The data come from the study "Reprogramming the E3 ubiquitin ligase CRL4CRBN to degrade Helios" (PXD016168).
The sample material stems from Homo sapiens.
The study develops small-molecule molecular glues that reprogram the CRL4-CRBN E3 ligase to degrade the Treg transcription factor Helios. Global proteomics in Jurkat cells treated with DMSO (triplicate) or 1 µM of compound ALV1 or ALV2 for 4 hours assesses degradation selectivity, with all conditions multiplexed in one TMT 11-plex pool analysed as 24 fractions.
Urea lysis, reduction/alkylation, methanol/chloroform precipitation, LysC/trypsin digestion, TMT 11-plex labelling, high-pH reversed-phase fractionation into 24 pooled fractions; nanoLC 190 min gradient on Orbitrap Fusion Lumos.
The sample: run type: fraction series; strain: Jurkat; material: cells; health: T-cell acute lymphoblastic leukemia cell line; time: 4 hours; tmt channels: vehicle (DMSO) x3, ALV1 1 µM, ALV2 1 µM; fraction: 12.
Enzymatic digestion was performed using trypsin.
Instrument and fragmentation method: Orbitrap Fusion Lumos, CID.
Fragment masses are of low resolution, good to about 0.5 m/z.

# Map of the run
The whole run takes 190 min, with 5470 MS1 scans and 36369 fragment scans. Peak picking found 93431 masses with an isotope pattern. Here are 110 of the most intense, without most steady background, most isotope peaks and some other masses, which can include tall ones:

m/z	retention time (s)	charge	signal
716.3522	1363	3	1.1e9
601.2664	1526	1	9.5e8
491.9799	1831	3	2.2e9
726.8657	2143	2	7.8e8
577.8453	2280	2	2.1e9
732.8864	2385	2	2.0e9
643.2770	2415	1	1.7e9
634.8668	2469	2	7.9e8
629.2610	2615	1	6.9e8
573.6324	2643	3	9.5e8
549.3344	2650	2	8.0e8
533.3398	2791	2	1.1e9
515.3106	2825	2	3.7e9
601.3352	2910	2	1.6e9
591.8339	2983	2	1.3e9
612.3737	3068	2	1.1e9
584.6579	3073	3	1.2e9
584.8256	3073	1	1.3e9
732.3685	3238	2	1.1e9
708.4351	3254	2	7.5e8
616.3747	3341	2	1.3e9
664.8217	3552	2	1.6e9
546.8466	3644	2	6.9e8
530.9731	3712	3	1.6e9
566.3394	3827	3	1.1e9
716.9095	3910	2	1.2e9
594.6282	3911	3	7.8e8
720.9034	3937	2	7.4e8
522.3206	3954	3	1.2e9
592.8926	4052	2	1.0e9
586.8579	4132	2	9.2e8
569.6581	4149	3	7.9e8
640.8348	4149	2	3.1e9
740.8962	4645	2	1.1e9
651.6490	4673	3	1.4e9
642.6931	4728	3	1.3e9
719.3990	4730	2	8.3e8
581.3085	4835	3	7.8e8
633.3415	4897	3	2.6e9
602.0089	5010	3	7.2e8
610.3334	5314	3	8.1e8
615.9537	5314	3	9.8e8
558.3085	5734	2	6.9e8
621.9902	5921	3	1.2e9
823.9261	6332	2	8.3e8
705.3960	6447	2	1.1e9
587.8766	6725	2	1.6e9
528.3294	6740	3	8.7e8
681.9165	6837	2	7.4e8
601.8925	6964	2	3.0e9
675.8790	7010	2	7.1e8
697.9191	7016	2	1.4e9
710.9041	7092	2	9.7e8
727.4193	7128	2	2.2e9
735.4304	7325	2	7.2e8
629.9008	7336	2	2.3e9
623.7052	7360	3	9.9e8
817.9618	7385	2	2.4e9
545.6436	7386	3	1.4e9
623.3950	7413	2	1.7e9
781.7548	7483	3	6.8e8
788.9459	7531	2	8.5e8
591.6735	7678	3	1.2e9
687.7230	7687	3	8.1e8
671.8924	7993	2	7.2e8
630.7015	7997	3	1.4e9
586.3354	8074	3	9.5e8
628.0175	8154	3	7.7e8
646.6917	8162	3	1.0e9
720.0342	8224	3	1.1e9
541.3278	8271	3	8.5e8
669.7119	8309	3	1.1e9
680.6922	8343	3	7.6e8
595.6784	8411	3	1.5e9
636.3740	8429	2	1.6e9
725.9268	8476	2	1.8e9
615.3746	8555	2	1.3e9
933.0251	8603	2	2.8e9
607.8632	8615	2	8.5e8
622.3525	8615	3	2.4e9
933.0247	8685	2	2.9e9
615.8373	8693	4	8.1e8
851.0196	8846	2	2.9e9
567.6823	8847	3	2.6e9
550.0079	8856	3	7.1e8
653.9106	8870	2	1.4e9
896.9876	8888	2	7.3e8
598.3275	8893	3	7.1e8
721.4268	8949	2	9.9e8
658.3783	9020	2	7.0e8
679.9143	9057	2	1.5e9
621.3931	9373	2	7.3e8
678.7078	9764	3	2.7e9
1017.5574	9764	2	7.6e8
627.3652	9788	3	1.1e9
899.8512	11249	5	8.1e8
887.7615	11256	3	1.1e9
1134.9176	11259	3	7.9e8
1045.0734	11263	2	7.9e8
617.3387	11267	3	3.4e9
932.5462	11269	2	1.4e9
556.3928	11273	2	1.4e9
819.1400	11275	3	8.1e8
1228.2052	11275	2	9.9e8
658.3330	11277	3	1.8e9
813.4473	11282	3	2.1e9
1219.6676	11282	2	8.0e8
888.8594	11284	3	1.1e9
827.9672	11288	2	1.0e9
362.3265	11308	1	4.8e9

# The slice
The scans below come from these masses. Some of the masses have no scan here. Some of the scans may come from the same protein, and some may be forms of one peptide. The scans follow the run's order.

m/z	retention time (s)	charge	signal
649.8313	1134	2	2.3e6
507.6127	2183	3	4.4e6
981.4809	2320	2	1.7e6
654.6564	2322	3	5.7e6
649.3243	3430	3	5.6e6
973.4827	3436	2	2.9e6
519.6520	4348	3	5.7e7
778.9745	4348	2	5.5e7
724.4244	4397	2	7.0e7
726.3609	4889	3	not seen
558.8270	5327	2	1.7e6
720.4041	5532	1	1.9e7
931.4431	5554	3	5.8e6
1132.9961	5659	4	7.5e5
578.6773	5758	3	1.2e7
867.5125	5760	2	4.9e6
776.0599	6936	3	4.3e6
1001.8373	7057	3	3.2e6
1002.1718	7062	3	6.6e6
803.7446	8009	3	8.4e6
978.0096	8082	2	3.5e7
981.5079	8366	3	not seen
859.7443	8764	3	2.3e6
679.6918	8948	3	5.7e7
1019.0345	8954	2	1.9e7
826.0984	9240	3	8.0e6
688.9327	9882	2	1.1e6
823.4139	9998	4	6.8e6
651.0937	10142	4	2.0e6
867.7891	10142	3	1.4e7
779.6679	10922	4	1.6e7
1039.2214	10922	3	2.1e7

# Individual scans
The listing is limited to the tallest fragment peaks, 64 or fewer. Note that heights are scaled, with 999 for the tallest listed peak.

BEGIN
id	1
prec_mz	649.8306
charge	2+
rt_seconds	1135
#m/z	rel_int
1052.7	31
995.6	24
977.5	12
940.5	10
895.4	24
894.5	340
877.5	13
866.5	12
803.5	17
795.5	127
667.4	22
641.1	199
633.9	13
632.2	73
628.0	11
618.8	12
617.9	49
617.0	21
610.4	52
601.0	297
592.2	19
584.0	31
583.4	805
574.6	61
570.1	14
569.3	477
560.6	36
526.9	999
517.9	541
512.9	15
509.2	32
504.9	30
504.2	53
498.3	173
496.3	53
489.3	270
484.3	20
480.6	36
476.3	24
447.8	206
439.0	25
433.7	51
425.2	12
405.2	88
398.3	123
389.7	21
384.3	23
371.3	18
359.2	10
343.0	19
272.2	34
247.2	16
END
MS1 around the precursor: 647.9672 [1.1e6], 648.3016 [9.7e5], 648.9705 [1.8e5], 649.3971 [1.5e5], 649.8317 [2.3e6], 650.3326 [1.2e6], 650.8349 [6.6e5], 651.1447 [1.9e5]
Marked peaks:
| m/z | ion |
|---|---|
| 247.2 | y2 +ID |
| 405.2 | y4 +TG |
| 504.2 | y5 +V |
| 359.2 | b1 +[+229.1629]-E |
| 496.3 | b2 +H |
| 610.4 | b3 +N |
| 667.4 | b4 +G |
| 795.5 | b5 +Q |
| 398.3 | b5 2+ |
| 894.5 | b6 +V |
| 447.8 | b6 2+ |
| 995.6 | b7 +T |
| 498.3 | b7 2+ |
| 1052.7 | b8 +G |
| 526.9 | b8 2+ |
| 583.4 | b9 2+ +I |
| 977.5 | b7-H2O |
| 489.3 | b7-H2O 2+ |
| 517.9 | b8-H2O 2+ |
| 641.1 | precursor-H2O 2+ |
| 895.4 | b6 13C |
Top candidate: [+229.1629]-EHNGQVTGID
ID confidence: 99%
Protein: Actin-related protein 2/3 complex subunit 1B (ARPC1B, O15143)

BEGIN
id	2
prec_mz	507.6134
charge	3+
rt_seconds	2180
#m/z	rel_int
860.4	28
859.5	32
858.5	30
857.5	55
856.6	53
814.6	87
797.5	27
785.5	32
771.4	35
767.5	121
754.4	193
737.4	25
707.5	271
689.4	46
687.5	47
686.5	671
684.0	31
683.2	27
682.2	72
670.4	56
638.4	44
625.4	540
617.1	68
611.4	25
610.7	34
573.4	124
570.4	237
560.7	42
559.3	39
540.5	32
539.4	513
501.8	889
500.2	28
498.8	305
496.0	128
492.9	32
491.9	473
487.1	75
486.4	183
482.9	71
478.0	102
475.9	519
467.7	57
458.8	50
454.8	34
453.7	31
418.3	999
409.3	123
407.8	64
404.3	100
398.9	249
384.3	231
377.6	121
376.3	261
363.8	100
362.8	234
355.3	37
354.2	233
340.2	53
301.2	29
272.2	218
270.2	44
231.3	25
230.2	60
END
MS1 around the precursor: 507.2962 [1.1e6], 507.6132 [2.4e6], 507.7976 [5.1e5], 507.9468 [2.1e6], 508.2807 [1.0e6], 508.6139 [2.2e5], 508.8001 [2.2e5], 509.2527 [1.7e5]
Marked peaks:
| m/z | ion |
|---|---|
| 376.3 | y1 +K[+229.1629] |
| 539.4 | y2 +Y |
| 686.5 | y3 +F |
| 814.6 | y4 +Q |
| 301.2 | b1 +[+229.1629]-A |
| 570.4 | b4 +PGD |
| 707.5 | b5 +H |
| 354.2 | b5 2+ |
| 418.3 | b6 2+ +Q |
| 491.9 | b7 2+ +F |
| 573.4 | b8 2+ +Y |
| 689.4 | b5-H2O |
| 409.3 | b6-H2O 2+ |
| 501.8 | precursor-H2O 3+ |
| 540.5 | y2 13C |
| 687.5 | y3 13C |
Top candidate: [+229.1629]-APGDHQFYK[+229.1629]
ID confidence: 99%
Protein: DENN domain-containing protein 3 (DENND3, A2RUS2)

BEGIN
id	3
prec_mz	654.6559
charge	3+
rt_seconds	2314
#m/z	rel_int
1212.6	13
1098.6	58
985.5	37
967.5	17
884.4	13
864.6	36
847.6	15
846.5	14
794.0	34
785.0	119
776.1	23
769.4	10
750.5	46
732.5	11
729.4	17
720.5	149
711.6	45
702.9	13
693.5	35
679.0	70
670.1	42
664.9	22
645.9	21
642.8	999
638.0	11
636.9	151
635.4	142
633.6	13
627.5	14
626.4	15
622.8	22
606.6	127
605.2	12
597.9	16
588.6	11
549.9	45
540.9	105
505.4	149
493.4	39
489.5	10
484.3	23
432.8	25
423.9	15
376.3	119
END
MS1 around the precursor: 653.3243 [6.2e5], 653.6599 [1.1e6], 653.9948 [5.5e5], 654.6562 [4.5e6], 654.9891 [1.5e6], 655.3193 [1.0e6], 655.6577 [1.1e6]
Marked peaks:
| m/z | ion |
|---|---|
| 376.3 | y1 +K[+229.1629] |
| 505.4 | y2 +E |
| 693.5 | y4 +ST |
| 750.5 | y5 +G |
| 864.6 | y6 +N |
| 432.8 | y6 2+ |
| 769.4 | b4 |
| 884.4 | b5 +D |
| 985.5 | b6 +T |
| 493.4 | b6 2+ |
| 1098.6 | b7 +L |
| 549.9 | b7 2+ |
| 1212.6 | b8 +N |
| 635.4 | b9 2+ +G |
| 679.0 | b10 2+ +S |
| 794.0 | b12 2+ +TE |
| 484.3 | b6-H2O 2+ |
| 540.9 | b7-H2O 2+ |
| 670.1 | b10-H2O 2+ |
| 720.5 | b11-H2O 2+ |
| 785.0 | b12-H2O 2+ |
| 606.6 | y3 or b8 2+ |
Top candidate: [+229.1629]-DM[+15.9949]YNDTLNGSTEK[+229.1629]
ID confidence: 99%
Protein: KH domain-containing RNA-binding protein QKI (QKI, Q96PU8)

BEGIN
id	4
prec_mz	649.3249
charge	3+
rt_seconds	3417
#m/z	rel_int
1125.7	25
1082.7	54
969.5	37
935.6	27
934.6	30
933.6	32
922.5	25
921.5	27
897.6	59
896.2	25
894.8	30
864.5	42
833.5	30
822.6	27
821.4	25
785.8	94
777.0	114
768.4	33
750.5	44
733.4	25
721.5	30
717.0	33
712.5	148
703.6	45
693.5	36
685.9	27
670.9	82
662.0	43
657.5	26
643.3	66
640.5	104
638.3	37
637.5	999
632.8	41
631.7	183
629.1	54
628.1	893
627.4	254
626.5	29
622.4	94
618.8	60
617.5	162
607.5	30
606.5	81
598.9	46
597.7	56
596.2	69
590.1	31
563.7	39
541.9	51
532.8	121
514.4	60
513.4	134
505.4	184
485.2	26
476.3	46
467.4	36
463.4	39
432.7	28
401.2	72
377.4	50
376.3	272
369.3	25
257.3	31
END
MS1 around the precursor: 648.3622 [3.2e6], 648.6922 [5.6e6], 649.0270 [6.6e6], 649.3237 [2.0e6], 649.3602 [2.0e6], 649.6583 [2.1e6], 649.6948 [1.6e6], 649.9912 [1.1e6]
Relative to scan 3, the neutral mass is about 15.99 Da lighter. Shared peaks include scan 3's y1, y2, y4, y5 and y6. Shifted by that mass, divided by the ion's charge: scan 3's b6 to 969.5, b7 to 1082.7, b9 2+ to 627.4, b10 2+ to 670.9, b12 2+ to 785.8.
Marked peaks:
| m/z | ion |
|---|---|
| 376.3 | y1 +K[+229.1629] |
| 505.4 | y2 +E |
| 606.5 | y3 +T |
| 693.5 | y4 +S |
| 750.5 | y5 +G |
| 864.5 | y6 +N |
| 476.3 | b2 +[+229.1629]-DM |
| 969.5 | b6 |
| 1082.7 | b7 +L |
| 627.4 | b9 2+ +NG |
| 670.9 | b10 2+ +S |
| 785.8 | b12 2+ +TE |
| 532.8 | b7-H2O 2+ |
| 712.5 | b11-H2O 2+ |
| 777.0 | b12-H2O 2+ |
| 377.4 | y1 13C |
| 607.5 | y3 13C |
Top candidate: [+229.1629]-DMYNDTLNGSTEK[+229.1629]
ID confidence: 90%
Protein: KH domain-containing RNA-binding protein QKI (QKI, Q96PU8)

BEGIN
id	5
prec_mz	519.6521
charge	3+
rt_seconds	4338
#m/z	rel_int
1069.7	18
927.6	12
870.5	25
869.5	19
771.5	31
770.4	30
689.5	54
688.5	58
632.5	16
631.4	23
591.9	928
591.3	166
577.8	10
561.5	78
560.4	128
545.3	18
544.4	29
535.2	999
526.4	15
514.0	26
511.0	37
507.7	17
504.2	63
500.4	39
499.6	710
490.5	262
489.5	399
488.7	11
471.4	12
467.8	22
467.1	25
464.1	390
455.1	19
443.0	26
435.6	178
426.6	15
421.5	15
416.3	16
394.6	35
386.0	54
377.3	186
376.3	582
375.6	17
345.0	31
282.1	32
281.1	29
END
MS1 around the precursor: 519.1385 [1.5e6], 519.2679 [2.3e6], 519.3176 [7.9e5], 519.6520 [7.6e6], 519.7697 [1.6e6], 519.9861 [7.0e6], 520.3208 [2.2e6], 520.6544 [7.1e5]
Marked peaks:
| m/z | ion |
|---|---|
| 376.3 | y1 +K[+229.1629] |
| 489.5 | y2 +I |
| 560.4 | y3 +A |
| 631.4 | y4 +A |
| 688.5 | y5 +G |
| 345.0 | y5 2+ |
| 394.6 | y6 2+ +V |
| 416.3 | b2 +[+229.1629]-VS |
| 544.4 | b3 +Q |
| 770.4 | b5 +PE |
| 435.6 | b6 2+ +V |
| 464.1 | b7 2+ +G |
| 499.6 | b8 2+ +A |
| 535.2 | b9 2+ +A |
| 591.3 | b10 2+ +I |
| 377.3 | y1 13C |
Top candidate: [+229.1629]-VSQPEVGAAIK[+229.1629]
ID confidence: 99%
Protein: Telomeric repeat-binding factor 2-interacting protein 1 (TERF2IP, Q9NYB0)

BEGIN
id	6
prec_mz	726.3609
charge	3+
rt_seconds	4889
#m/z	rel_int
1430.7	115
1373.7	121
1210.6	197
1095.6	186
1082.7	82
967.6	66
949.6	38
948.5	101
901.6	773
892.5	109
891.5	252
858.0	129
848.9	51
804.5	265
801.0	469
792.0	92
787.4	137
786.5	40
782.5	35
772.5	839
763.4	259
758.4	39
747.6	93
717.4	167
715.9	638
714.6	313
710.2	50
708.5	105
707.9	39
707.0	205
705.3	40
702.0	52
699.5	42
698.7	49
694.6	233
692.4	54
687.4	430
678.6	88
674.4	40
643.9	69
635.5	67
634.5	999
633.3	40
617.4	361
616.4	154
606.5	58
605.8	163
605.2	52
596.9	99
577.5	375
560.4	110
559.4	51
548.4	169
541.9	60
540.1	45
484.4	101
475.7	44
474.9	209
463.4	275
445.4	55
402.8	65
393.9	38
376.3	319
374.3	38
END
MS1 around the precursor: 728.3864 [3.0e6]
Marked peaks:
| m/z | ion |
|---|---|
| 376.3 | y1 +K[+229.1629] |
| 463.4 | y2 +S |
| 577.5 | y3 +N |
| 634.5 | y4 +G |
| 747.6 | y5 +L |
| 374.3 | y5 2+ |
| 804.5 | y6 +G |
| 402.8 | y6 2+ |
| 967.6 | y7 +Y |
| 484.4 | y7 2+ |
| 1082.7 | y8 +D |
| 541.9 | y8 2+ |
| 643.9 | y10 2+ +GF |
| 605.2 | b4 |
| 692.4 | b5 +S |
| 763.4 | b6 +A |
| 891.5 | b7 +Q |
| 948.5 | b8 +G |
| 474.9 | b8 2+ |
| 1095.6 | b9 +F |
| 548.4 | b9 2+ |
| 1210.6 | b10 +D |
| 605.8 | b10 2+ |
| 1373.7 | b11 +Y |
| 687.4 | b11 2+ |
| 1430.7 | b12 +G |
| 715.9 | b12 2+ |
| 772.5 | b13 2+ +L |
| 801.0 | b14 2+ +G |
| 901.6 | b16 2+ +NS |
| 559.4 | y3-H2O |
| 560.4 | y3-NH3 |
| 616.4 | y4-H2O |
| 617.4 | y4-NH3 |
| 786.5 | y6-H2O |
| 674.4 | b5-H2O |
| 596.9 | b10-H2O 2+ |
| 678.6 | b11-H2O 2+ |
| 707.0 | b12-H2O 2+ |
| 792.0 | b14-H2O 2+ |
| 848.9 | b15-H2O 2+ |
| 858.0 | b15 2+ or y14-H2O 2+ |
| 635.5 | y4 13C |
| 892.5 | b7 13C |
Top candidate: [+229.1629]-GASC[+57.0215]SAQGFDYGLGNSK[+229.1629]
ID confidence: 99%
Protein: E3 ubiquitin-protein ligase MYCBP2 (MYCBP2, O75592)

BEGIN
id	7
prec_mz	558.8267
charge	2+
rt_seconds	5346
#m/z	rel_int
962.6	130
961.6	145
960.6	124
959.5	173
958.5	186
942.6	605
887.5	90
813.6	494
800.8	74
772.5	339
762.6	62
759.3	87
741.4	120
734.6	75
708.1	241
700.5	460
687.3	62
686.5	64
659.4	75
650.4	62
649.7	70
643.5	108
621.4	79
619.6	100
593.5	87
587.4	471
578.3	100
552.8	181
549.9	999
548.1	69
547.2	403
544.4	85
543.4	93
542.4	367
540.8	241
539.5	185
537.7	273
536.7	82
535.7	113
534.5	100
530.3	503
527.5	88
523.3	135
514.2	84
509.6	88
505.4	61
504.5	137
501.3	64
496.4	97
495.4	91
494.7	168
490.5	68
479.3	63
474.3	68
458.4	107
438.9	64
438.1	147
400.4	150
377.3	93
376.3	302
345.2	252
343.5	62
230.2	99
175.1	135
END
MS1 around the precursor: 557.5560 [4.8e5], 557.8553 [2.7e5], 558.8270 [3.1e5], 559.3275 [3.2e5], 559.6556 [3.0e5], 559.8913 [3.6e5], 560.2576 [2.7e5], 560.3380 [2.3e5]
Marked peaks:
| m/z | ion |
|---|---|
| 175.1 | y1 +R |
| 530.3 | y4 +LLE |
| 659.4 | y5 +E |
| 772.5 | y6 +L |
| 345.2 | b1 +[+229.1629]-D |
| 458.4 | b2 +L |
| 587.4 | b3 +E |
| 700.5 | b4 +L |
| 813.6 | b5 +L |
| 942.6 | b6 +E |
| 549.9 | precursor-H2O 2+ |
Top candidate: [+229.1629]-DLELLER
ID confidence: 98%
Protein: Son of sevenless homolog 2 (SOS2, Q07890)

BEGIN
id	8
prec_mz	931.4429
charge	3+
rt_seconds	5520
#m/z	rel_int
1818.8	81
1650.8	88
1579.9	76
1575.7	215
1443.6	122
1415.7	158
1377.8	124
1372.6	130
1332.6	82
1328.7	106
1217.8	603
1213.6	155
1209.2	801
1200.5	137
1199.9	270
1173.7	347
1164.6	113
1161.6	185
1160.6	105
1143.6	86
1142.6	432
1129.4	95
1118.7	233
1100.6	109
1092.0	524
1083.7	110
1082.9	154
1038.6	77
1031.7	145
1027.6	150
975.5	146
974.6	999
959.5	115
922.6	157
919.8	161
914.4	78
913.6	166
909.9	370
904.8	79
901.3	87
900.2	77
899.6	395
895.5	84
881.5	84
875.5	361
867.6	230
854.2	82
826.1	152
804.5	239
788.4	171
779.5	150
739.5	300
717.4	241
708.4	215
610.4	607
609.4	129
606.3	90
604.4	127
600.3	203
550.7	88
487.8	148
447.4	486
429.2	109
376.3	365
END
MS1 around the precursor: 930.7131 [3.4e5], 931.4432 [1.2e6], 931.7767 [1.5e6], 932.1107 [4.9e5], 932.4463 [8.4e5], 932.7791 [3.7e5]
Marked peaks:
| m/z | ion |
|---|---|
| 376.3 | y1 +K[+229.1629] |
| 447.4 | y2 +A |
| 610.4 | y3 +Y |
| 739.5 | y4 +E |
| 867.6 | y5 +Q |
| 1027.6 | y6 +C[+57.0215] |
| 1142.6 | y7 +D |
| 1213.6 | y8 +A |
| 1328.7 | y9 +D |
| 1415.7 | y10 +S |
| 708.4 | y10 2+ |
| 1575.7 | y11 +C[+57.0215] |
| 788.4 | y11 2+ |
| 881.5 | y13 2+ +SV |
| 1818.8 | y14 +G |
| 909.9 | y14 2+ |
| 959.5 | y15 2+ +V |
| 1038.6 | y17 2+ +SA |
| 604.4 | b4 |
| 717.4 | b5 +L |
| 804.5 | b6 +S |
| 875.5 | b7 +A |
| 974.6 | b8 +V |
| 487.8 | b8 2+ |
| 1031.7 | b9 +G |
| 1118.7 | b10 +S |
| 1217.8 | b11 +V |
| 609.4 | b11 2+ |
| 1377.8 | b12 +C[+57.0215] |
| 1579.9 | b14 +SD |
| 1650.8 | b15 +A |
| 826.1 | b15 2+ |
| 1092.0 | b19 2+ |
| 1173.7 | b20 2+ +Y |
| 1209.2 | b21 2+ +A |
| 779.5 | y11-H2O 2+ |
| 1100.6 | b10-H2O |
| 600.3 | b11-H2O 2+ |
| 1082.9 | b19-H2O 2+ |
| 1164.6 | b20-H2O 2+ |
| 975.5 | b8 13C |
| 1143.6 | y7 13C |
Top candidate: [+229.1629]-SGTELSAVGSVC[+57.0215]SDADC[+57.0215]QEYAK[+229.1629]
ID confidence: 99%
Protein: E3 ubiquitin-protein ligase MYCBP2 (MYCBP2, O75592)

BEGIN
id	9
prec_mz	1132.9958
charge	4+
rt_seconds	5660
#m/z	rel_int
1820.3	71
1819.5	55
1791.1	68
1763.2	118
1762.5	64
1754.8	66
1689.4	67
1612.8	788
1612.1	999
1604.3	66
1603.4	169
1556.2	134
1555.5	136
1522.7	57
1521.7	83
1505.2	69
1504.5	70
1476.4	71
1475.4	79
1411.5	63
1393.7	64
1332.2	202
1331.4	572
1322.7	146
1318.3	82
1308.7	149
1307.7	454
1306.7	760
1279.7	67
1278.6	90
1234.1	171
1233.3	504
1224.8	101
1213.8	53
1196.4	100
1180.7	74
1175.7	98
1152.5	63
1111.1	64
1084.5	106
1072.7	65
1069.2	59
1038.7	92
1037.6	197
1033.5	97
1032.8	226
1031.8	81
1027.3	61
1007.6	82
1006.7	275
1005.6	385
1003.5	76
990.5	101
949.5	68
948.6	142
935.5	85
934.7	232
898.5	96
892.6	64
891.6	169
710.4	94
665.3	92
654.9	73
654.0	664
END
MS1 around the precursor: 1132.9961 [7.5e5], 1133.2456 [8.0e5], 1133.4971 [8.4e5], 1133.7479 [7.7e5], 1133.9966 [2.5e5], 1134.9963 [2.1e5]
Marked peaks:
| m/z | ion |
|---|---|
| 665.3 | y3 +C[+57.0215]EK[+229.1629] |
| 891.6 | y5 +PE |
| 948.6 | y6 +G |
| 1005.6 | y7 +G |
| 1152.5 | y8 +F |
| 1306.7 | y10 +PG |
| 654.0 | y10 2+ |
| 710.4 | y11 2+ +L |
| 934.7 | y14 2+ +C[+57.0215]QC[+57.0215] |
| 1032.8 | y16 2+ +PV |
| 1196.4 | y19 2+ +GNR |
| 1003.5 | y24 3+ |
| 1084.5 | y27 3+ +N[+0.9840]GA |
| 990.5 | b7 |
| 1278.6 | b9 +C[+57.0215]Q |
| 1393.7 | b10 +N[+0.9840] |
| 1521.7 | b12 +GA |
| 898.5 | b14 2+ +NC[+57.0215] |
| 1233.3 | b20 2+ |
| 1331.4 | b22 2+ +PV |
| 1475.4 | b24 2+ +C[+57.0215]Q |
| 1555.5 | b25 2+ +C[+57.0215] |
| 1612.1 | b26 2+ +L |
| 1762.5 | b29 2+ +PGF |
| 1791.1 | b30 2+ +G |
| 1819.5 | b31 2+ +G |
| 892.6 | y5 13C |
| 949.5 | y6 13C |
| 1006.7 | y7 13C |
| 1279.7 | b9 13C |
| 1307.7 | y10 13C |
| 1522.7 | b12 13C |
Top candidate: [+229.1629]-SPC[+57.0215]EGTEC[+57.0215]QN[+0.9840]GANC[+57.0215]VDQGNRPVC[+57.0215]QC[+57.0215]LPGFGGPEC[+57.0215]EK[+229.1629] isolated at M+1
ID confidence: 70%
Lower-ranked matches: [+229.1629]-SPC[+57.0215]EGTEC[+57.0215]QNGANC[+57.0215]VDQGN[+0.9840]RPVC[+57.0215]QC[+57.0215]LPGFGGPEC[+57.0215]EK[+229.1629] isolated at M+1 - 5%; [+229.1629]-SPC[+57.0215]EGTEC[+57.0215]QNGAN[+0.9840]C[+57.0215]VDQGNRPVC[+57.0215]QC[+57.0215]LPGFGGPEC[+57.0215]EK[+229.1629] isolated at M+1 - 5%
Protein: Slit homolog 1 protein (SLIT1, O75093)

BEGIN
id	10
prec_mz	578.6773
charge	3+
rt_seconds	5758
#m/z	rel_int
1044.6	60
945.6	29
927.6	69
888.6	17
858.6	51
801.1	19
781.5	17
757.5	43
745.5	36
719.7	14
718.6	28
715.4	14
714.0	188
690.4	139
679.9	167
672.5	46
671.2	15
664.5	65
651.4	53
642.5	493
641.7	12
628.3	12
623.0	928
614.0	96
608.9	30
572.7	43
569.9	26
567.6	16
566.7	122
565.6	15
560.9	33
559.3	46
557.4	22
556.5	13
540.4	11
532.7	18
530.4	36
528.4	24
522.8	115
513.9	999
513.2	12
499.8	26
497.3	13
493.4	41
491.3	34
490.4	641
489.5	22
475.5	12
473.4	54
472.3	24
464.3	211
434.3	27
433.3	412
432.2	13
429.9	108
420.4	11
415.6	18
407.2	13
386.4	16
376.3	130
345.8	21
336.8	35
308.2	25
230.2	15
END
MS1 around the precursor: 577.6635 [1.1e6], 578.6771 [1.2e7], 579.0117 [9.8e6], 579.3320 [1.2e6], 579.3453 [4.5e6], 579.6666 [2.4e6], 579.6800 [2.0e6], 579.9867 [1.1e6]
Marked peaks:
| m/z | ion |
|---|---|
| 376.3 | y1 +K[+229.1629] |
| 433.3 | y2 +G |
| 490.4 | y3 +G |
| 690.4 | y5 +LS |
| 345.8 | y5 2+ |
| 530.4 | b3 +[+229.1629]-NSV |
| 745.5 | b5 +SQ |
| 858.6 | b6 +I |
| 945.6 | b7 +S |
| 1044.6 | b8 +V |
| 522.8 | b8 2+ |
| 623.0 | b10 2+ +LS |
| 651.4 | b11 2+ +G |
| 679.9 | b12 2+ +G |
| 472.3 | y3-H2O |
| 672.5 | y5-H2O |
| 927.6 | b7-H2O |
| 464.3 | b7-H2O 2+ |
| 513.9 | b8-H2O 2+ |
| 614.0 | b10-H2O 2+ |
| 642.5 | b11-H2O 2+ |
| 429.9 | b6 2+ or y7-H2O 2+ |
| 434.3 | y2 13C |
| 491.3 | y3 13C |
Top candidate: [+229.1629]-NSVSQISVLSGGK[+229.1629]
ID confidence: 98%
Protein: Actin-related protein 2/3 complex subunit 1B (ARPC1B, O15143)

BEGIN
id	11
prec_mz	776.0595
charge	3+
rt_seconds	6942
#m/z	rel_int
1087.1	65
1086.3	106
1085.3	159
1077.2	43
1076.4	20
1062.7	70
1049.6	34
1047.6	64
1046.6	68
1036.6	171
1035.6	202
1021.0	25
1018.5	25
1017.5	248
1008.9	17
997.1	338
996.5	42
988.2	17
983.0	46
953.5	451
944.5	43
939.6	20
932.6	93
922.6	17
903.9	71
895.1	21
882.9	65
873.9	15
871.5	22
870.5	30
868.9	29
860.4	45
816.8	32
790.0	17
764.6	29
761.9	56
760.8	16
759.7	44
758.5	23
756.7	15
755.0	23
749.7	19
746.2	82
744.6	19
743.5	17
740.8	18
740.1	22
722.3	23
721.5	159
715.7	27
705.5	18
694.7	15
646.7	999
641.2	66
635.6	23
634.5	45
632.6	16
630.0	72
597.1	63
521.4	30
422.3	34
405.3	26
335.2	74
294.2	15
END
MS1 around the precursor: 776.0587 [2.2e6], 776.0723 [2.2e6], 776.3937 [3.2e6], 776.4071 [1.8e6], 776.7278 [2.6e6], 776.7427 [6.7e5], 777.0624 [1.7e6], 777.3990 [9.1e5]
Marked peaks:
| m/z | ion |
|---|---|
| 335.2 | y2 +C[+57.0215]R |
| 1046.6 | y8 |
| 521.4 | b3 +[+229.1629]-GYA |
| 634.5 | b4 +I |
| 641.2 | b9 2+ |
| 746.2 | b11 2+ +PL |
| 422.3 | a2 |
| 635.6 | b4 13C |
Top candidate: [+229.1629]-GYAIC[+57.0215]QTTRPLSWVEC[+57.0215]R
ID confidence: 90%
Protein: Slit homolog 1 protein (SLIT1, O75093)

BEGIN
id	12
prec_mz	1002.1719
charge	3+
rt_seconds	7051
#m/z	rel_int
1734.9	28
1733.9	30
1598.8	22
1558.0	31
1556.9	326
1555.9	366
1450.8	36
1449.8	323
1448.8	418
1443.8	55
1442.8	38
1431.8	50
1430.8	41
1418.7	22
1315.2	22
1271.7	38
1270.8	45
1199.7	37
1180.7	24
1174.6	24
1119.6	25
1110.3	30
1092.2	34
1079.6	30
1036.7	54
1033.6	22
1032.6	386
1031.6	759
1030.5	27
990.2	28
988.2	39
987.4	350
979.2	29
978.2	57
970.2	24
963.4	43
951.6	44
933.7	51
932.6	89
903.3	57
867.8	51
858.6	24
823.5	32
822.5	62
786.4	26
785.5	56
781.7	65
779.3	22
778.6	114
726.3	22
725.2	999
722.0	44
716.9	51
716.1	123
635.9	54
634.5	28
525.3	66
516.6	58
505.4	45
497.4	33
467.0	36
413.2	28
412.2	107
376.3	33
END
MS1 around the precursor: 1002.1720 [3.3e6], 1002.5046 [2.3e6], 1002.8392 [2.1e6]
Marked peaks:
| m/z | ion |
|---|---|
| 376.3 | y1 +K[+229.1629] |
| 505.4 | y2 +E |
| 634.5 | y3 +E |
| 822.5 | y5 +ST |
| 951.6 | y6 +E |
| 1079.6 | y7 +Q |
| 1180.7 | y8 +T |
| 987.4 | y17 2+ |
| 785.5 | b5 |
| 932.6 | b6 +F |
| 1031.6 | b7 +V |
| 1199.7 | b9 +PA |
| 1270.8 | b10 +A |
| 1442.8 | b12 +GD |
| 722.0 | b12 2+ |
| 1555.9 | b13 +I |
| 778.6 | b13 2+ |
| 1092.2 | b19 2+ |
| 1315.2 | b23 2+ |
| 1431.8 | y11-H2O |
| 786.4 | b5 13C |
| 823.5 | y5 13C |
| 933.7 | b6 13C |
| 1032.6 | b7 13C |
| 1271.7 | b10 13C |
| 1556.9 | b13 13C |
Top candidate: [+229.1629]-DNPTQFVPAAGDIPGN[+0.9840]TQESTEEK[+229.1629]
ID confidence: 50%
Lower-ranked matches: [+229.1629]-DNPTQFVPAAGDIPGNTQESTEEK[+229.1629] isolated at M+1 - 40%
The extra dalton could be deamidation or an isotope peak.
Protein: Protein phosphatase 1 regulatory subunit 15B (PPP1R15B, Q5SWA1)

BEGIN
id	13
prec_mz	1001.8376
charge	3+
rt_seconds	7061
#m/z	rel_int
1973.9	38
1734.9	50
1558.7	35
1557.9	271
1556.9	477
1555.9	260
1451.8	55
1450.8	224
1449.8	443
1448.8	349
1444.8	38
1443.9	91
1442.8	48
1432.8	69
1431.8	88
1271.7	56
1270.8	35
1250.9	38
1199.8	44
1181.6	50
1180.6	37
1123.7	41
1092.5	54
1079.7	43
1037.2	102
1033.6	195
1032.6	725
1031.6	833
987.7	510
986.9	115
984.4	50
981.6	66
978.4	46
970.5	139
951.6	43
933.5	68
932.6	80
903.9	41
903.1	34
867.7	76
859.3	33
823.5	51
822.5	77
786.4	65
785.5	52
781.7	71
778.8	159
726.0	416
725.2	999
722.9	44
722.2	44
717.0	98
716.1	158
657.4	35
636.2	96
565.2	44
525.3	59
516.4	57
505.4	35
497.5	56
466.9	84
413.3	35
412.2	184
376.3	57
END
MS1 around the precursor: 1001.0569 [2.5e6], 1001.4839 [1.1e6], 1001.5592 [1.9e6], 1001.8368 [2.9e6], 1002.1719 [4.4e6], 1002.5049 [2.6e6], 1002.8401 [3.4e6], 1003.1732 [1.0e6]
Marked peaks:
| m/z | ion |
|---|---|
| 376.3 | y1 +K[+229.1629] |
| 505.4 | y2 +E |
| 822.5 | y5 +STE |
| 951.6 | y6 +E |
| 1079.7 | y7 +Q |
| 1180.6 | y8 +T |
| 1448.8 | y11 +PGN |
| 725.2 | y11 2+ |
| 781.7 | y12 2+ +I |
| 867.7 | y14 2+ +GD |
| 903.1 | y15 2+ +A |
| 986.9 | y17 2+ +PA |
| 657.4 | b4 |
| 785.5 | b5 +Q |
| 932.6 | b6 +F |
| 466.9 | b6 2+ |
| 1031.6 | b7 +V |
| 1199.8 | b9 +PA |
| 1270.8 | b10 +A |
| 636.2 | b10 2+ |
| 1442.8 | b12 +GD |
| 1555.9 | b13 +I |
| 778.8 | b13 2+ |
| 1431.8 | y11-NH3 |
| 823.5 | y5 13C |
| 1432.8 | y11-NH3 13C |
Top candidate: [+229.1629]-DNPTQFVPAAGDIPGNTQESTEEK[+229.1629]
ID confidence: 99%
Protein: Protein phosphatase 1 regulatory subunit 15B (PPP1R15B, Q5SWA1)

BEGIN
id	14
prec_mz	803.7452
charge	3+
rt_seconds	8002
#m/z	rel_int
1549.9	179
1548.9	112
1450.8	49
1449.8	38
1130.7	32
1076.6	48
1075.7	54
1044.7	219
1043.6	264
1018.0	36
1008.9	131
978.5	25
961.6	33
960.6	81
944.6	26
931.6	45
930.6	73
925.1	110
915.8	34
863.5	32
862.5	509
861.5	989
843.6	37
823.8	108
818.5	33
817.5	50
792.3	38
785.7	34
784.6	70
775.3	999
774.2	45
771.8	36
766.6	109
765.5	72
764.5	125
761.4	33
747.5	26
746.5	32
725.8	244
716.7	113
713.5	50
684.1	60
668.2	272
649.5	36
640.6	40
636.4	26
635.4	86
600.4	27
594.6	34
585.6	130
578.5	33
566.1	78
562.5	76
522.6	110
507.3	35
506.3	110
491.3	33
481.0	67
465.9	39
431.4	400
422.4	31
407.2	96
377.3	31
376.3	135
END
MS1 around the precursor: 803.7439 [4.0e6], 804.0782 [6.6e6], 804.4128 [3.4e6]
Marked peaks:
| m/z | ion |
|---|---|
| 376.3 | y1 +K[+229.1629] |
| 491.3 | y2 +D |
| 578.5 | y3 +S |
| 635.4 | y4 +G |
| 764.5 | y5 +E |
| 861.5 | y6 +P |
| 431.4 | y6 2+ |
| 960.6 | y7 +V |
| 481.0 | y7 2+ |
| 1075.7 | y8 +D |
| 640.6 | y10 2+ +GF |
| 684.1 | y11 2+ +S |
| 817.5 | b6 |
| 930.6 | b7 +L |
| 1043.6 | b8 +I |
| 522.6 | b8 2+ |
| 1130.7 | b9 +S |
| 566.1 | b9 2+ |
| 594.6 | b10 2+ +G |
| 668.2 | b11 2+ +F |
| 1449.8 | b12 +D |
| 725.8 | b12 2+ |
| 1548.9 | b13 +V |
| 775.3 | b13 2+ |
| 823.8 | b14 2+ +P |
| 746.5 | y5-H2O |
| 843.6 | y6-H2O |
| 585.6 | b10-H2O 2+ |
| 377.3 | y1 13C |
| 636.4 | y4 13C |
| 765.5 | y5 13C |
| 818.5 | b6 13C |
| 862.5 | y6 13C |
| 931.6 | b7 13C |
| 961.6 | y7 13C |
| 1044.7 | b8 13C |
Top candidate: [+229.1629]-AAEDSNLISGFDVPEGSDK[+229.1629]
ID confidence: 99%
Protein: AP2-associated protein kinase 1 (AAK1, Q2M2I8)

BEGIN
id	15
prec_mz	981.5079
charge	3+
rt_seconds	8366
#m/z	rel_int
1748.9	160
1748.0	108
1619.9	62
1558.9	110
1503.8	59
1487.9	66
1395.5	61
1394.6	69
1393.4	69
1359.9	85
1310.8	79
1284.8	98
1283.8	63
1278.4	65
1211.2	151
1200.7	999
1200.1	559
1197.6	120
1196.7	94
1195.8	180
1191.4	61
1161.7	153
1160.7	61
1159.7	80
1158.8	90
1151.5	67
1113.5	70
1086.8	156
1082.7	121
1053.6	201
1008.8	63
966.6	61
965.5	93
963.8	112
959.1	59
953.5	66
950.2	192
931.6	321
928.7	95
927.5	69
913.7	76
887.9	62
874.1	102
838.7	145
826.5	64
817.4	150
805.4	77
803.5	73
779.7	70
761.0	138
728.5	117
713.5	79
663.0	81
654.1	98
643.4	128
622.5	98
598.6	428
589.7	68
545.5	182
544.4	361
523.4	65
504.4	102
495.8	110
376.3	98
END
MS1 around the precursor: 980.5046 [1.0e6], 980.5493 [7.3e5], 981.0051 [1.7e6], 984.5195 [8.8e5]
Marked peaks: no assignments
Top candidate: none found

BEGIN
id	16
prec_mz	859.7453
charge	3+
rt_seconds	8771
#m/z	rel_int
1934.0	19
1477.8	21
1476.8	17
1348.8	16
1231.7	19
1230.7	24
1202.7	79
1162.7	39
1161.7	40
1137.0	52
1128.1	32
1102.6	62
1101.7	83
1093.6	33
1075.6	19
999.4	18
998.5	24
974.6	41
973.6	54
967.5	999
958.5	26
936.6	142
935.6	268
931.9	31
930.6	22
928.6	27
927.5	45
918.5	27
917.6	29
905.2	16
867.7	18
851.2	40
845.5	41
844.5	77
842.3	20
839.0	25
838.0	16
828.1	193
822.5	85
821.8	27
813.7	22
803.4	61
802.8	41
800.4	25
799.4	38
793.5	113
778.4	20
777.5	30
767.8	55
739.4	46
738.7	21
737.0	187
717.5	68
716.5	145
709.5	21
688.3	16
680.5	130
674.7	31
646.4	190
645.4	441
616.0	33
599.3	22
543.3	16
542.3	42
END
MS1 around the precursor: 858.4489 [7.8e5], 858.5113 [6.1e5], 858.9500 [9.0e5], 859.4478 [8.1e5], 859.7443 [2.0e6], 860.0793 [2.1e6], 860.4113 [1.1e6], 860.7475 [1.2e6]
Marked peaks:
| m/z | ion |
|---|---|
| 645.4 | y5 |
| 716.5 | y6 +A |
| 844.5 | y7 +Q |
| 973.6 | y8 +E |
| 1101.7 | y10 +GA |
| 1230.7 | y11 +E |
| 616.0 | y11 2+ |
| 777.5 | b5 |
| 935.6 | b7 +SA |
| 1161.7 | b9 +PE |
| 1476.8 | b11 +WE |
| 917.6 | b7-H2O |
| 717.5 | y6 13C |
| 845.5 | y7 13C |
| 936.6 | b7 13C |
| 974.6 | y8 13C |
| 1102.6 | y10 13C |
| 1231.7 | y11 13C |
Top candidate: [+229.1629]-TVESMSAPEWEGAEQAPELMR
ID confidence: 99%
Protein: DENN domain-containing protein 3 (DENND3, A2RUS2)

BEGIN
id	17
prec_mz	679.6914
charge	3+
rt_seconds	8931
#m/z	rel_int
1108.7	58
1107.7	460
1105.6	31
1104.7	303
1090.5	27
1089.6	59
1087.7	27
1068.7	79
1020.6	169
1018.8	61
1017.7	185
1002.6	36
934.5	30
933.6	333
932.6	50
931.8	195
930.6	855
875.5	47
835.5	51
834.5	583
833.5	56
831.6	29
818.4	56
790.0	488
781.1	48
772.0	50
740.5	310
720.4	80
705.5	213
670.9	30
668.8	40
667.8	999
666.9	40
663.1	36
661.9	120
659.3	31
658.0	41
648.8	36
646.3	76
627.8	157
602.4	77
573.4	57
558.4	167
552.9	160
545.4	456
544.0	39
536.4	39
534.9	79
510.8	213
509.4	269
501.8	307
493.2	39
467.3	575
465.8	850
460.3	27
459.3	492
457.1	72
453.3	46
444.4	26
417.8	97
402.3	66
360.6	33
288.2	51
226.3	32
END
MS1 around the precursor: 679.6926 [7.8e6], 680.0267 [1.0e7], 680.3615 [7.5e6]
Marked peaks:
| m/z | ion |
|---|---|
| 288.2 | y2 +LR |
| 402.3 | y3 +N |
| 459.3 | y4 +G |
| 558.4 | y5 +V |
| 705.5 | y6 +F |
| 833.5 | y7 +Q |
| 930.6 | y8 +P |
| 465.8 | y8 2+ |
| 1017.7 | y9 +S |
| 509.4 | y9 2+ |
| 1104.7 | y10 +S |
| 552.9 | y10 2+ |
| 602.4 | y11 2+ +V |
| 659.3 | y12 2+ +N |
| 444.4 | b2 +[+229.1629]-VD |
| 573.4 | b3 +E |
| 720.4 | b4 +F |
| 834.5 | b5 +N |
| 933.6 | b6 +V |
| 467.3 | b6 2+ |
| 1020.6 | b7 +S |
| 510.8 | b7 2+ |
| 1107.7 | b8 +S |
| 666.9 | b10 2+ +PQ |
| 740.5 | b11 2+ +F |
| 790.0 | b12 2+ +V |
| 875.5 | b14 2+ +GN |
| 1087.7 | y10-NH3 |
| 1002.6 | b7-H2O |
| 1089.6 | b8-H2O |
| 545.4 | a3 |
| 460.3 | y4 13C |
| 835.5 | b5 13C |
| 934.5 | b6 13C |
| 1018.8 | y9 13C |
| 1090.5 | b8-H2O 13C |
| 1105.6 | y10 13C |
| 1108.7 | b8 13C |
Top candidate: [+229.1629]-VDEFNVSSPQFVGNLR
ID confidence: 99%
Protein: Cyclin-H (CCNH, P51946)

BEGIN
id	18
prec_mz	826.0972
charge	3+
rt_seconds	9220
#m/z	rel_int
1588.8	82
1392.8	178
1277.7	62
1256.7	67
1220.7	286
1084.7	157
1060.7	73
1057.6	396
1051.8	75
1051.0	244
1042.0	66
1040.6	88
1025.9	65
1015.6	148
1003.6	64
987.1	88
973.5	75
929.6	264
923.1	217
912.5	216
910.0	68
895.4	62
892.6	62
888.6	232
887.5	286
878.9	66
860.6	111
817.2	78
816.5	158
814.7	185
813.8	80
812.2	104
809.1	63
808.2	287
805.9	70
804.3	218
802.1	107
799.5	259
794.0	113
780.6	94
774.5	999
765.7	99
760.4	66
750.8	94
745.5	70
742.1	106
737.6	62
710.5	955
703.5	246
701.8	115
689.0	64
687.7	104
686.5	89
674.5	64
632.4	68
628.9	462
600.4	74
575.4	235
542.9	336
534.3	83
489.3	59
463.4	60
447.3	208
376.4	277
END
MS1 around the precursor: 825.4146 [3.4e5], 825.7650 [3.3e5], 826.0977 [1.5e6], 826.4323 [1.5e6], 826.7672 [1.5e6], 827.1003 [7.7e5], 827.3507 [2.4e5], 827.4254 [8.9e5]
Marked peaks:
| m/z | ion |
|---|---|
| 376.4 | y1 +K[+229.1629] |
| 447.3 | y2 +A |
| 575.4 | y3 +Q |
| 703.5 | y4 +Q |
| 774.5 | y5 +A |
| 888.6 | y6 +N |
| 1084.7 | y8 +PV |
| 542.9 | y8 2+ |
| 600.4 | y9 2+ +D |
| 1256.7 | y10 +G |
| 628.9 | y10 2+ |
| 710.5 | y11 2+ +Y |
| 923.1 | y15 2+ |
| 987.1 | y16 2+ +Q |
| 1060.7 | y17 2+ +F |
| 632.4 | b5 |
| 816.5 | b7 +AL |
| 929.6 | b8 +L |
| 1057.6 | b9 +Q |
| 1220.7 | b10 +Y |
| 1277.7 | b11 +G |
| 1392.8 | b12 +D |
| 745.5 | b13 2+ +P |
| 1588.8 | b14 +V |
| 1015.6 | b18 2+ |
| 1051.0 | b19 2+ +A |
| 765.7 | y12-H2O 2+ |
| 799.5 | b7-NH3 |
| 912.5 | b8-NH3 |
| 1040.6 | b9-NH3 |
| 1042.0 | b19-H2O 2+ |
| 887.5 | y14 2+ or b16 2+ |
Top candidate: NNQFQALLQYGDPVNAQQAK[+229.1629]
ID confidence: 99%
Protein: Polypyrimidine tract-binding protein 2 (PTBP2, Q9UKA9)

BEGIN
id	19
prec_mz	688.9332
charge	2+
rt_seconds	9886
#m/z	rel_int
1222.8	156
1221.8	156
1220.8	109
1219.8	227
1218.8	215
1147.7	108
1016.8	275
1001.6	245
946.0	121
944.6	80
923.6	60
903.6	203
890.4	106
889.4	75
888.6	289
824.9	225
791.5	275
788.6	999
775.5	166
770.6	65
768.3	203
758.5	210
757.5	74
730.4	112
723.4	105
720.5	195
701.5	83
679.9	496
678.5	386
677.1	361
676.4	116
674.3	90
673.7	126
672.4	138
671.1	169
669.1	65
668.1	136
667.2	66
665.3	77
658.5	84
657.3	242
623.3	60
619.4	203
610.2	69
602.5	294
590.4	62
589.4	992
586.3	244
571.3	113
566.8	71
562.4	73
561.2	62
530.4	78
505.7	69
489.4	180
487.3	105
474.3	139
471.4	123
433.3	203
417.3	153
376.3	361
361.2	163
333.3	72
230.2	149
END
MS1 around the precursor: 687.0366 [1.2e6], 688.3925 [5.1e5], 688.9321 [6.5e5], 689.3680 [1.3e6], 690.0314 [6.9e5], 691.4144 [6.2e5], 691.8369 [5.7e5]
Marked peaks:
| m/z | ion |
|---|---|
| 376.3 | y1 +K[+229.1629] |
| 489.4 | y2 +L |
| 602.5 | y3 +L |
| 701.5 | y4 +V |
| 788.6 | y5 +S |
| 903.6 | y6 +D |
| 1016.8 | y7 +L |
| 361.2 | b1 +[+229.1629]-M |
| 474.3 | b2 +L |
| 589.4 | b3 +D |
| 676.4 | b4 +S |
| 775.5 | b5 +V |
| 888.6 | b6 +L |
| 1001.6 | b7 +L |
| 471.4 | y2-H2O |
| 770.6 | y5-H2O |
| 571.3 | b3-H2O |
| 757.5 | b5-H2O |
| 333.3 | a1 |
| 679.9 | precursor-H2O 2+ |
| 590.4 | b3 13C |
| 889.4 | b6 13C |
Top candidate: [+229.1629]-MLDSVLLK[+229.1629]
ID confidence: 99%
Protein: Son of sevenless homolog 2 (SOS2, Q07890)

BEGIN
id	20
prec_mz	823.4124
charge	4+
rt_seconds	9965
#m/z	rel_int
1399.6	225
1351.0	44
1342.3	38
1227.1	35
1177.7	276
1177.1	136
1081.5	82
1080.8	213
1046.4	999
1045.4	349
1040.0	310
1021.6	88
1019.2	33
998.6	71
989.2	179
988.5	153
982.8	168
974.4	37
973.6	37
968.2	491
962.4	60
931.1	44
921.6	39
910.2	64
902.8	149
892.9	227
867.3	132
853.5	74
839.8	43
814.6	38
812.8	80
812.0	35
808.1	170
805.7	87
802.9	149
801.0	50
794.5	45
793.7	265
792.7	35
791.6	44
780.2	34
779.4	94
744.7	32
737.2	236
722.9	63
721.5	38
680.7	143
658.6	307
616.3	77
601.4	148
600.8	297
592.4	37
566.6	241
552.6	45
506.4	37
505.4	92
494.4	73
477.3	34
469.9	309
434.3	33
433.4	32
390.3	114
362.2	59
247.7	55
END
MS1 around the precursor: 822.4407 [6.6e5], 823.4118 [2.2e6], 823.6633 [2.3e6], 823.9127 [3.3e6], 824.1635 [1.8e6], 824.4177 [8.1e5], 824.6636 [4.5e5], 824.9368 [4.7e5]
Marked peaks:
| m/z | ion |
|---|---|
| 494.4 | y3 +YRR |
| 247.7 | y3 2+ |
| 469.9 | y7 2+ |
| 600.8 | y9 2+ +FD |
| 658.6 | y10 2+ +D |
| 853.5 | y14 2+ |
| 910.2 | y15 2+ +I |
| 1080.8 | y18 2+ +PML |
| 968.2 | y23 3+ |
| 390.3 | b1 +[+229.1629]-C[+57.0215] |
| 616.3 | b3 +PE |
| 566.6 | b6 2+ +GTK[+229.1629] |
| 680.7 | b8 2+ +PM |
| 737.2 | b9 2+ +L |
| 793.7 | b10 2+ +I |
| 867.3 | b11 2+ +F |
| 902.8 | b12 2+ +A |
| 931.1 | b13 2+ +G |
| 988.5 | b14 2+ +D |
| 1046.4 | b15 2+ +D |
| 1177.1 | b17 2+ +FD |
| 1399.6 | b21 2+ |
| 1040.0 | b23 3+ +YR |
| 477.3 | y3-NH3 |
| 362.2 | a1 |
Top candidate: [+229.1629]-C[+57.0215]PEGTK[+229.1629]PMLIFAGDDFDVTEDYRR
ID confidence: 99%
Protein: Ribosome production factor 2 homolog (RPF2, Q9H7B2)

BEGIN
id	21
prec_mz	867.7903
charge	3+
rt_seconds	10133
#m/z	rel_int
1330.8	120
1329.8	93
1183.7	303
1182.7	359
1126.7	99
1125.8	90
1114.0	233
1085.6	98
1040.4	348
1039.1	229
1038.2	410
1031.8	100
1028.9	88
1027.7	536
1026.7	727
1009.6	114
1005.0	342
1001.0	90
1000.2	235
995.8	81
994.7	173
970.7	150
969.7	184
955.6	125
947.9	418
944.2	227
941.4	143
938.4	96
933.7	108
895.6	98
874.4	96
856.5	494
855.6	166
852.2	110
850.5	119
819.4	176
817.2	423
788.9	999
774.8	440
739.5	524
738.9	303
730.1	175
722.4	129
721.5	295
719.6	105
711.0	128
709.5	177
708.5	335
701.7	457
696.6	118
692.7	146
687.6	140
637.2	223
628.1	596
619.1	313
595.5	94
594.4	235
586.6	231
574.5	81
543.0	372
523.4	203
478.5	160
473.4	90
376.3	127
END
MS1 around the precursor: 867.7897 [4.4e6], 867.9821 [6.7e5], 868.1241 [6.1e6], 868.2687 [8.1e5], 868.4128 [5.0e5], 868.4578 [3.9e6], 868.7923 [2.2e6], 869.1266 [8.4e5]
Marked peaks:
| m/z | ion |
|---|---|
| 376.3 | y1 +K[+229.1629] |
| 523.4 | y2 +F |
| 594.4 | y3 +A |
| 708.5 | y4 +N |
| 855.6 | y5 +F |
| 969.7 | y6 +N |
| 1026.7 | y7 +G |
| 1125.8 | y8 +V |
| 1182.7 | y9 +G |
| 1329.8 | y10 +F |
| 941.4 | y15 2+ |
| 574.5 | b4 |
| 721.5 | b5 +F |
| 955.6 | b7 +PH |
| 478.5 | b7 2+ |
| 543.0 | b8 2+ +E |
| 586.6 | b9 2+ +S |
| 637.2 | b10 2+ +T |
| 738.9 | b12 2+ +FG |
| 788.9 | b13 2+ +V |
| 817.2 | b14 2+ +G |
| 947.9 | b16 2+ +NF |
| 1040.4 | b18 2+ +NA |
| 1009.6 | y7-NH3 |
| 730.1 | b12-H2O 2+ |
| 628.1 | b10-H2O 2+ or y15 3+ |
| 595.5 | y3 13C |
| 709.5 | y4 13C |
| 722.4 | b5 13C |
| 1027.7 | y7 13C |
| 1183.7 | y9 13C |
Top candidate: [+229.1629]-VGTSFPHESTFGVGNFNAFK[+229.1629]
ID confidence: 99%
Protein: Vasculin (GPBP1, Q86WP2)

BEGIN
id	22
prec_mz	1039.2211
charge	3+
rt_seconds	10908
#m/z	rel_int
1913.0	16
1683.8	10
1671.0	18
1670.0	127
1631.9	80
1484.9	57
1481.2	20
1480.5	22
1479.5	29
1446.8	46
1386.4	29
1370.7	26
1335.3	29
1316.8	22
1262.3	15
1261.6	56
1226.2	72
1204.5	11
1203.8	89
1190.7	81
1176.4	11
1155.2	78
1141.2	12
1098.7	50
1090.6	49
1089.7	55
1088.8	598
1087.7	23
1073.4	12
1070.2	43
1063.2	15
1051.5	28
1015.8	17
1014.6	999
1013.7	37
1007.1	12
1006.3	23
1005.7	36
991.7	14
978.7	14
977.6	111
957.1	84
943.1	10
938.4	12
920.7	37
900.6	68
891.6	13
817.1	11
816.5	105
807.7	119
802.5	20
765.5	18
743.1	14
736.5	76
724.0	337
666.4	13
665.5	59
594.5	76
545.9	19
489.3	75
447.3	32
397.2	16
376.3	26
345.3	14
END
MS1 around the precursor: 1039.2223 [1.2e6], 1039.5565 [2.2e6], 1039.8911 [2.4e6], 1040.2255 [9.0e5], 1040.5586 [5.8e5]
Marked peaks:
| m/z | ion |
|---|---|
| 376.3 | y1 +K[+229.1629] |
| 447.3 | y2 +A |
| 594.5 | y3 +F |
| 665.5 | y4 +A |
| 736.5 | y5 +A |
| 920.7 | y7 +IA |
| 991.7 | y8 +A |
| 1088.8 | y9 +P |
| 1203.8 | y10 +D |
| 1316.8 | y11 +L |
| 1484.9 | y13 +PA |
| 1670.0 | y15 +GQ |
| 1013.7 | y19 2+ |
| 1070.2 | y20 2+ +L |
| 1386.4 | y25 2+ |
| 345.3 | b1 +[+229.1629]-D |
| 765.5 | b4 +YTR |
| 977.6 | b6 +PD |
| 489.3 | b6 2+ |
| 1446.8 | b11 |
| 724.0 | b11 2+ |
| 1631.9 | b13 +GQ |
| 816.5 | b13 2+ |
| 900.6 | b15 2+ +PA |
| 1913.0 | b16 +L |
| 957.1 | b16 2+ |
| 1014.6 | b17 2+ +D |
| 1098.7 | b19 2+ +PA |
| 1155.2 | b20 2+ +I |
| 1190.7 | b21 2+ +A |
| 1226.2 | b22 2+ +A |
| 1261.6 | b23 2+ +A |
| 1335.3 | b24 2+ +F |
| 807.7 | y6 or b13-H2O 2+ |
| 666.4 | y4 13C |
| 978.7 | b6 13C |
| 1671.0 | y15 13C |
Top candidate: [+229.1629]-DYTRPDLPSGDGQPALDPAIAAAFAK[+229.1629]
ID confidence: 99%
Protein: Polypyrimidine tract-binding protein 2 (PTBP2, Q9UKA9)

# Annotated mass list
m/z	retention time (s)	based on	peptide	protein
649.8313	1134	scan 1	[+229.1629]-EHNGQVTGID	ARPC1B
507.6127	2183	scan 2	[+229.1629]-APGDHQFYK[+229.1629]	DENND3
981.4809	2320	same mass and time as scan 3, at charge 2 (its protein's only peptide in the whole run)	[+229.1629]-DM[+15.9949]YNDTLNGSTEK[+229.1629]	QKI (rests on one peptide)
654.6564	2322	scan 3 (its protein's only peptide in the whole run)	[+229.1629]-DM[+15.9949]YNDTLNGSTEK[+229.1629]	QKI (rests on one peptide)
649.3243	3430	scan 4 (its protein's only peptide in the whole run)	[+229.1629]-DMYNDTLNGSTEK[+229.1629]	QKI (rests on one peptide)
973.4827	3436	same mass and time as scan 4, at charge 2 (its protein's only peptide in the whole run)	[+229.1629]-DMYNDTLNGSTEK[+229.1629]	QKI (rests on one peptide)
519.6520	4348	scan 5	[+229.1629]-VSQPEVGAAIK[+229.1629]	TERF2IP
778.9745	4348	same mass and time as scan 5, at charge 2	[+229.1629]-VSQPEVGAAIK[+229.1629]	TERF2IP
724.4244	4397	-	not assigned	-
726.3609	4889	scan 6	[+229.1629]-GASC[+57.0215]SAQGFDYGLGNSK[+229.1629]	MYCBP2
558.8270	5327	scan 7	[+229.1629]-DLELLER	SOS2
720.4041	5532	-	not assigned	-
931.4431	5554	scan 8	[+229.1629]-SGTELSAVGSVC[+57.0215]SDADC[+57.0215]QEYAK[+229.1629]	MYCBP2
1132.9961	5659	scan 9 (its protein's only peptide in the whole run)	[+229.1629]-SPC[+57.0215]EGTEC[+57.0215]QN[+0.9840]GANC[+57.0215]VDQGNRPVC[+57.0215]QC[+57.0215]LPGFGGPEC[+57.0215]EK[+229.1629] isolated at M+1 (uncertain)	SLIT1 (rests on one peptide)
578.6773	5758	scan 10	[+229.1629]-NSVSQISVLSGGK[+229.1629]	ARPC1B
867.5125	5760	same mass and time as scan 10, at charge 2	[+229.1629]-NSVSQISVLSGGK[+229.1629]	ARPC1B
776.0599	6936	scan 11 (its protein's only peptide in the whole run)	[+229.1629]-GYAIC[+57.0215]QTTRPLSWVEC[+57.0215]R	SLIT1 (rests on one peptide)
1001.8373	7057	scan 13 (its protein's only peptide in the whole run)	[+229.1629]-DNPTQFVPAAGDIPGNTQESTEEK[+229.1629]	PPP1R15B (rests on one peptide)
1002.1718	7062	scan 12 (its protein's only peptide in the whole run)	[+229.1629]-DNPTQFVPAAGDIPGN[+0.9840]TQESTEEK[+229.1629] (uncertain)	PPP1R15B (rests on one peptide)
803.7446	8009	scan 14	[+229.1629]-AAEDSNLISGFDVPEGSDK[+229.1629]	AAK1
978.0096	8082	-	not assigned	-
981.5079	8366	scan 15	not assigned	-
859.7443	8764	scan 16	[+229.1629]-TVESMSAPEWEGAEQAPELMR	DENND3
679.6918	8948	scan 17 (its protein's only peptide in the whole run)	[+229.1629]-VDEFNVSSPQFVGNLR	CCNH (rests on one peptide)
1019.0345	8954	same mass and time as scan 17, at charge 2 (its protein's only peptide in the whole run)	[+229.1629]-VDEFNVSSPQFVGNLR	CCNH (rests on one peptide)
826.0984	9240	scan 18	NNQFQALLQYGDPVNAQQAK[+229.1629]	PTBP2
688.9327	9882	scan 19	[+229.1629]-MLDSVLLK[+229.1629]	SOS2
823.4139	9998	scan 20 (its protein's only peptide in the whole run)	[+229.1629]-C[+57.0215]PEGTK[+229.1629]PMLIFAGDDFDVTEDYRR	RPF2 (rests on one peptide)
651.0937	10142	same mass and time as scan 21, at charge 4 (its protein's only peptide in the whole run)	[+229.1629]-VGTSFPHESTFGVGNFNAFK[+229.1629]	GPBP1 (rests on one peptide)
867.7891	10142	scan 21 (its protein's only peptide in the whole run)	[+229.1629]-VGTSFPHESTFGVGNFNAFK[+229.1629]	GPBP1 (rests on one peptide)
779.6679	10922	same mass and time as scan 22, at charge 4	[+229.1629]-DYTRPDLPSGDGQPALDPAIAAAFAK[+229.1629]	PTBP2
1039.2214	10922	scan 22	[+229.1629]-DYTRPDLPSGDGQPALDPAIAAAFAK[+229.1629]	PTBP2

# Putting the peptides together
- Scans 1 and 10: 2 peptides of Actin-related protein 2/3 complex subunit 1B (ARPC1B, O15143). These scans cover residues 50-59 and 327-339 of its 372 residues.
- Scans 2 and 16: 2 peptides of DENN domain-containing protein 3 (DENND3, A2RUS2). These scans cover residues 394-402 and 599-619 of its 1198 residues.
- Scans 6 and 8: 2 peptides of E3 ubiquitin-protein ligase MYCBP2 (MYCBP2, O75592). These scans cover residues 2697-2713 and 4363-4384 of its 4678 residues.
- Scans 7 and 19: 2 peptides of Son of sevenless homolog 2 (SOS2, Q07890). These scans cover residues 551-558 and 705-711 of its 1332 residues.
- Scans 9 and 11: 2 peptides of Slit homolog 1 protein (SLIT1, O75093). These scans cover residues 1129-1164 and 1473-1489 of its 1534 residues.
- Scans 18 and 22: 2 peptides of Polypyrimidine tract-binding protein 2 (PTBP2, Q9UKA9). These scans cover residues 216-235 and 271-296 of its 531 residues.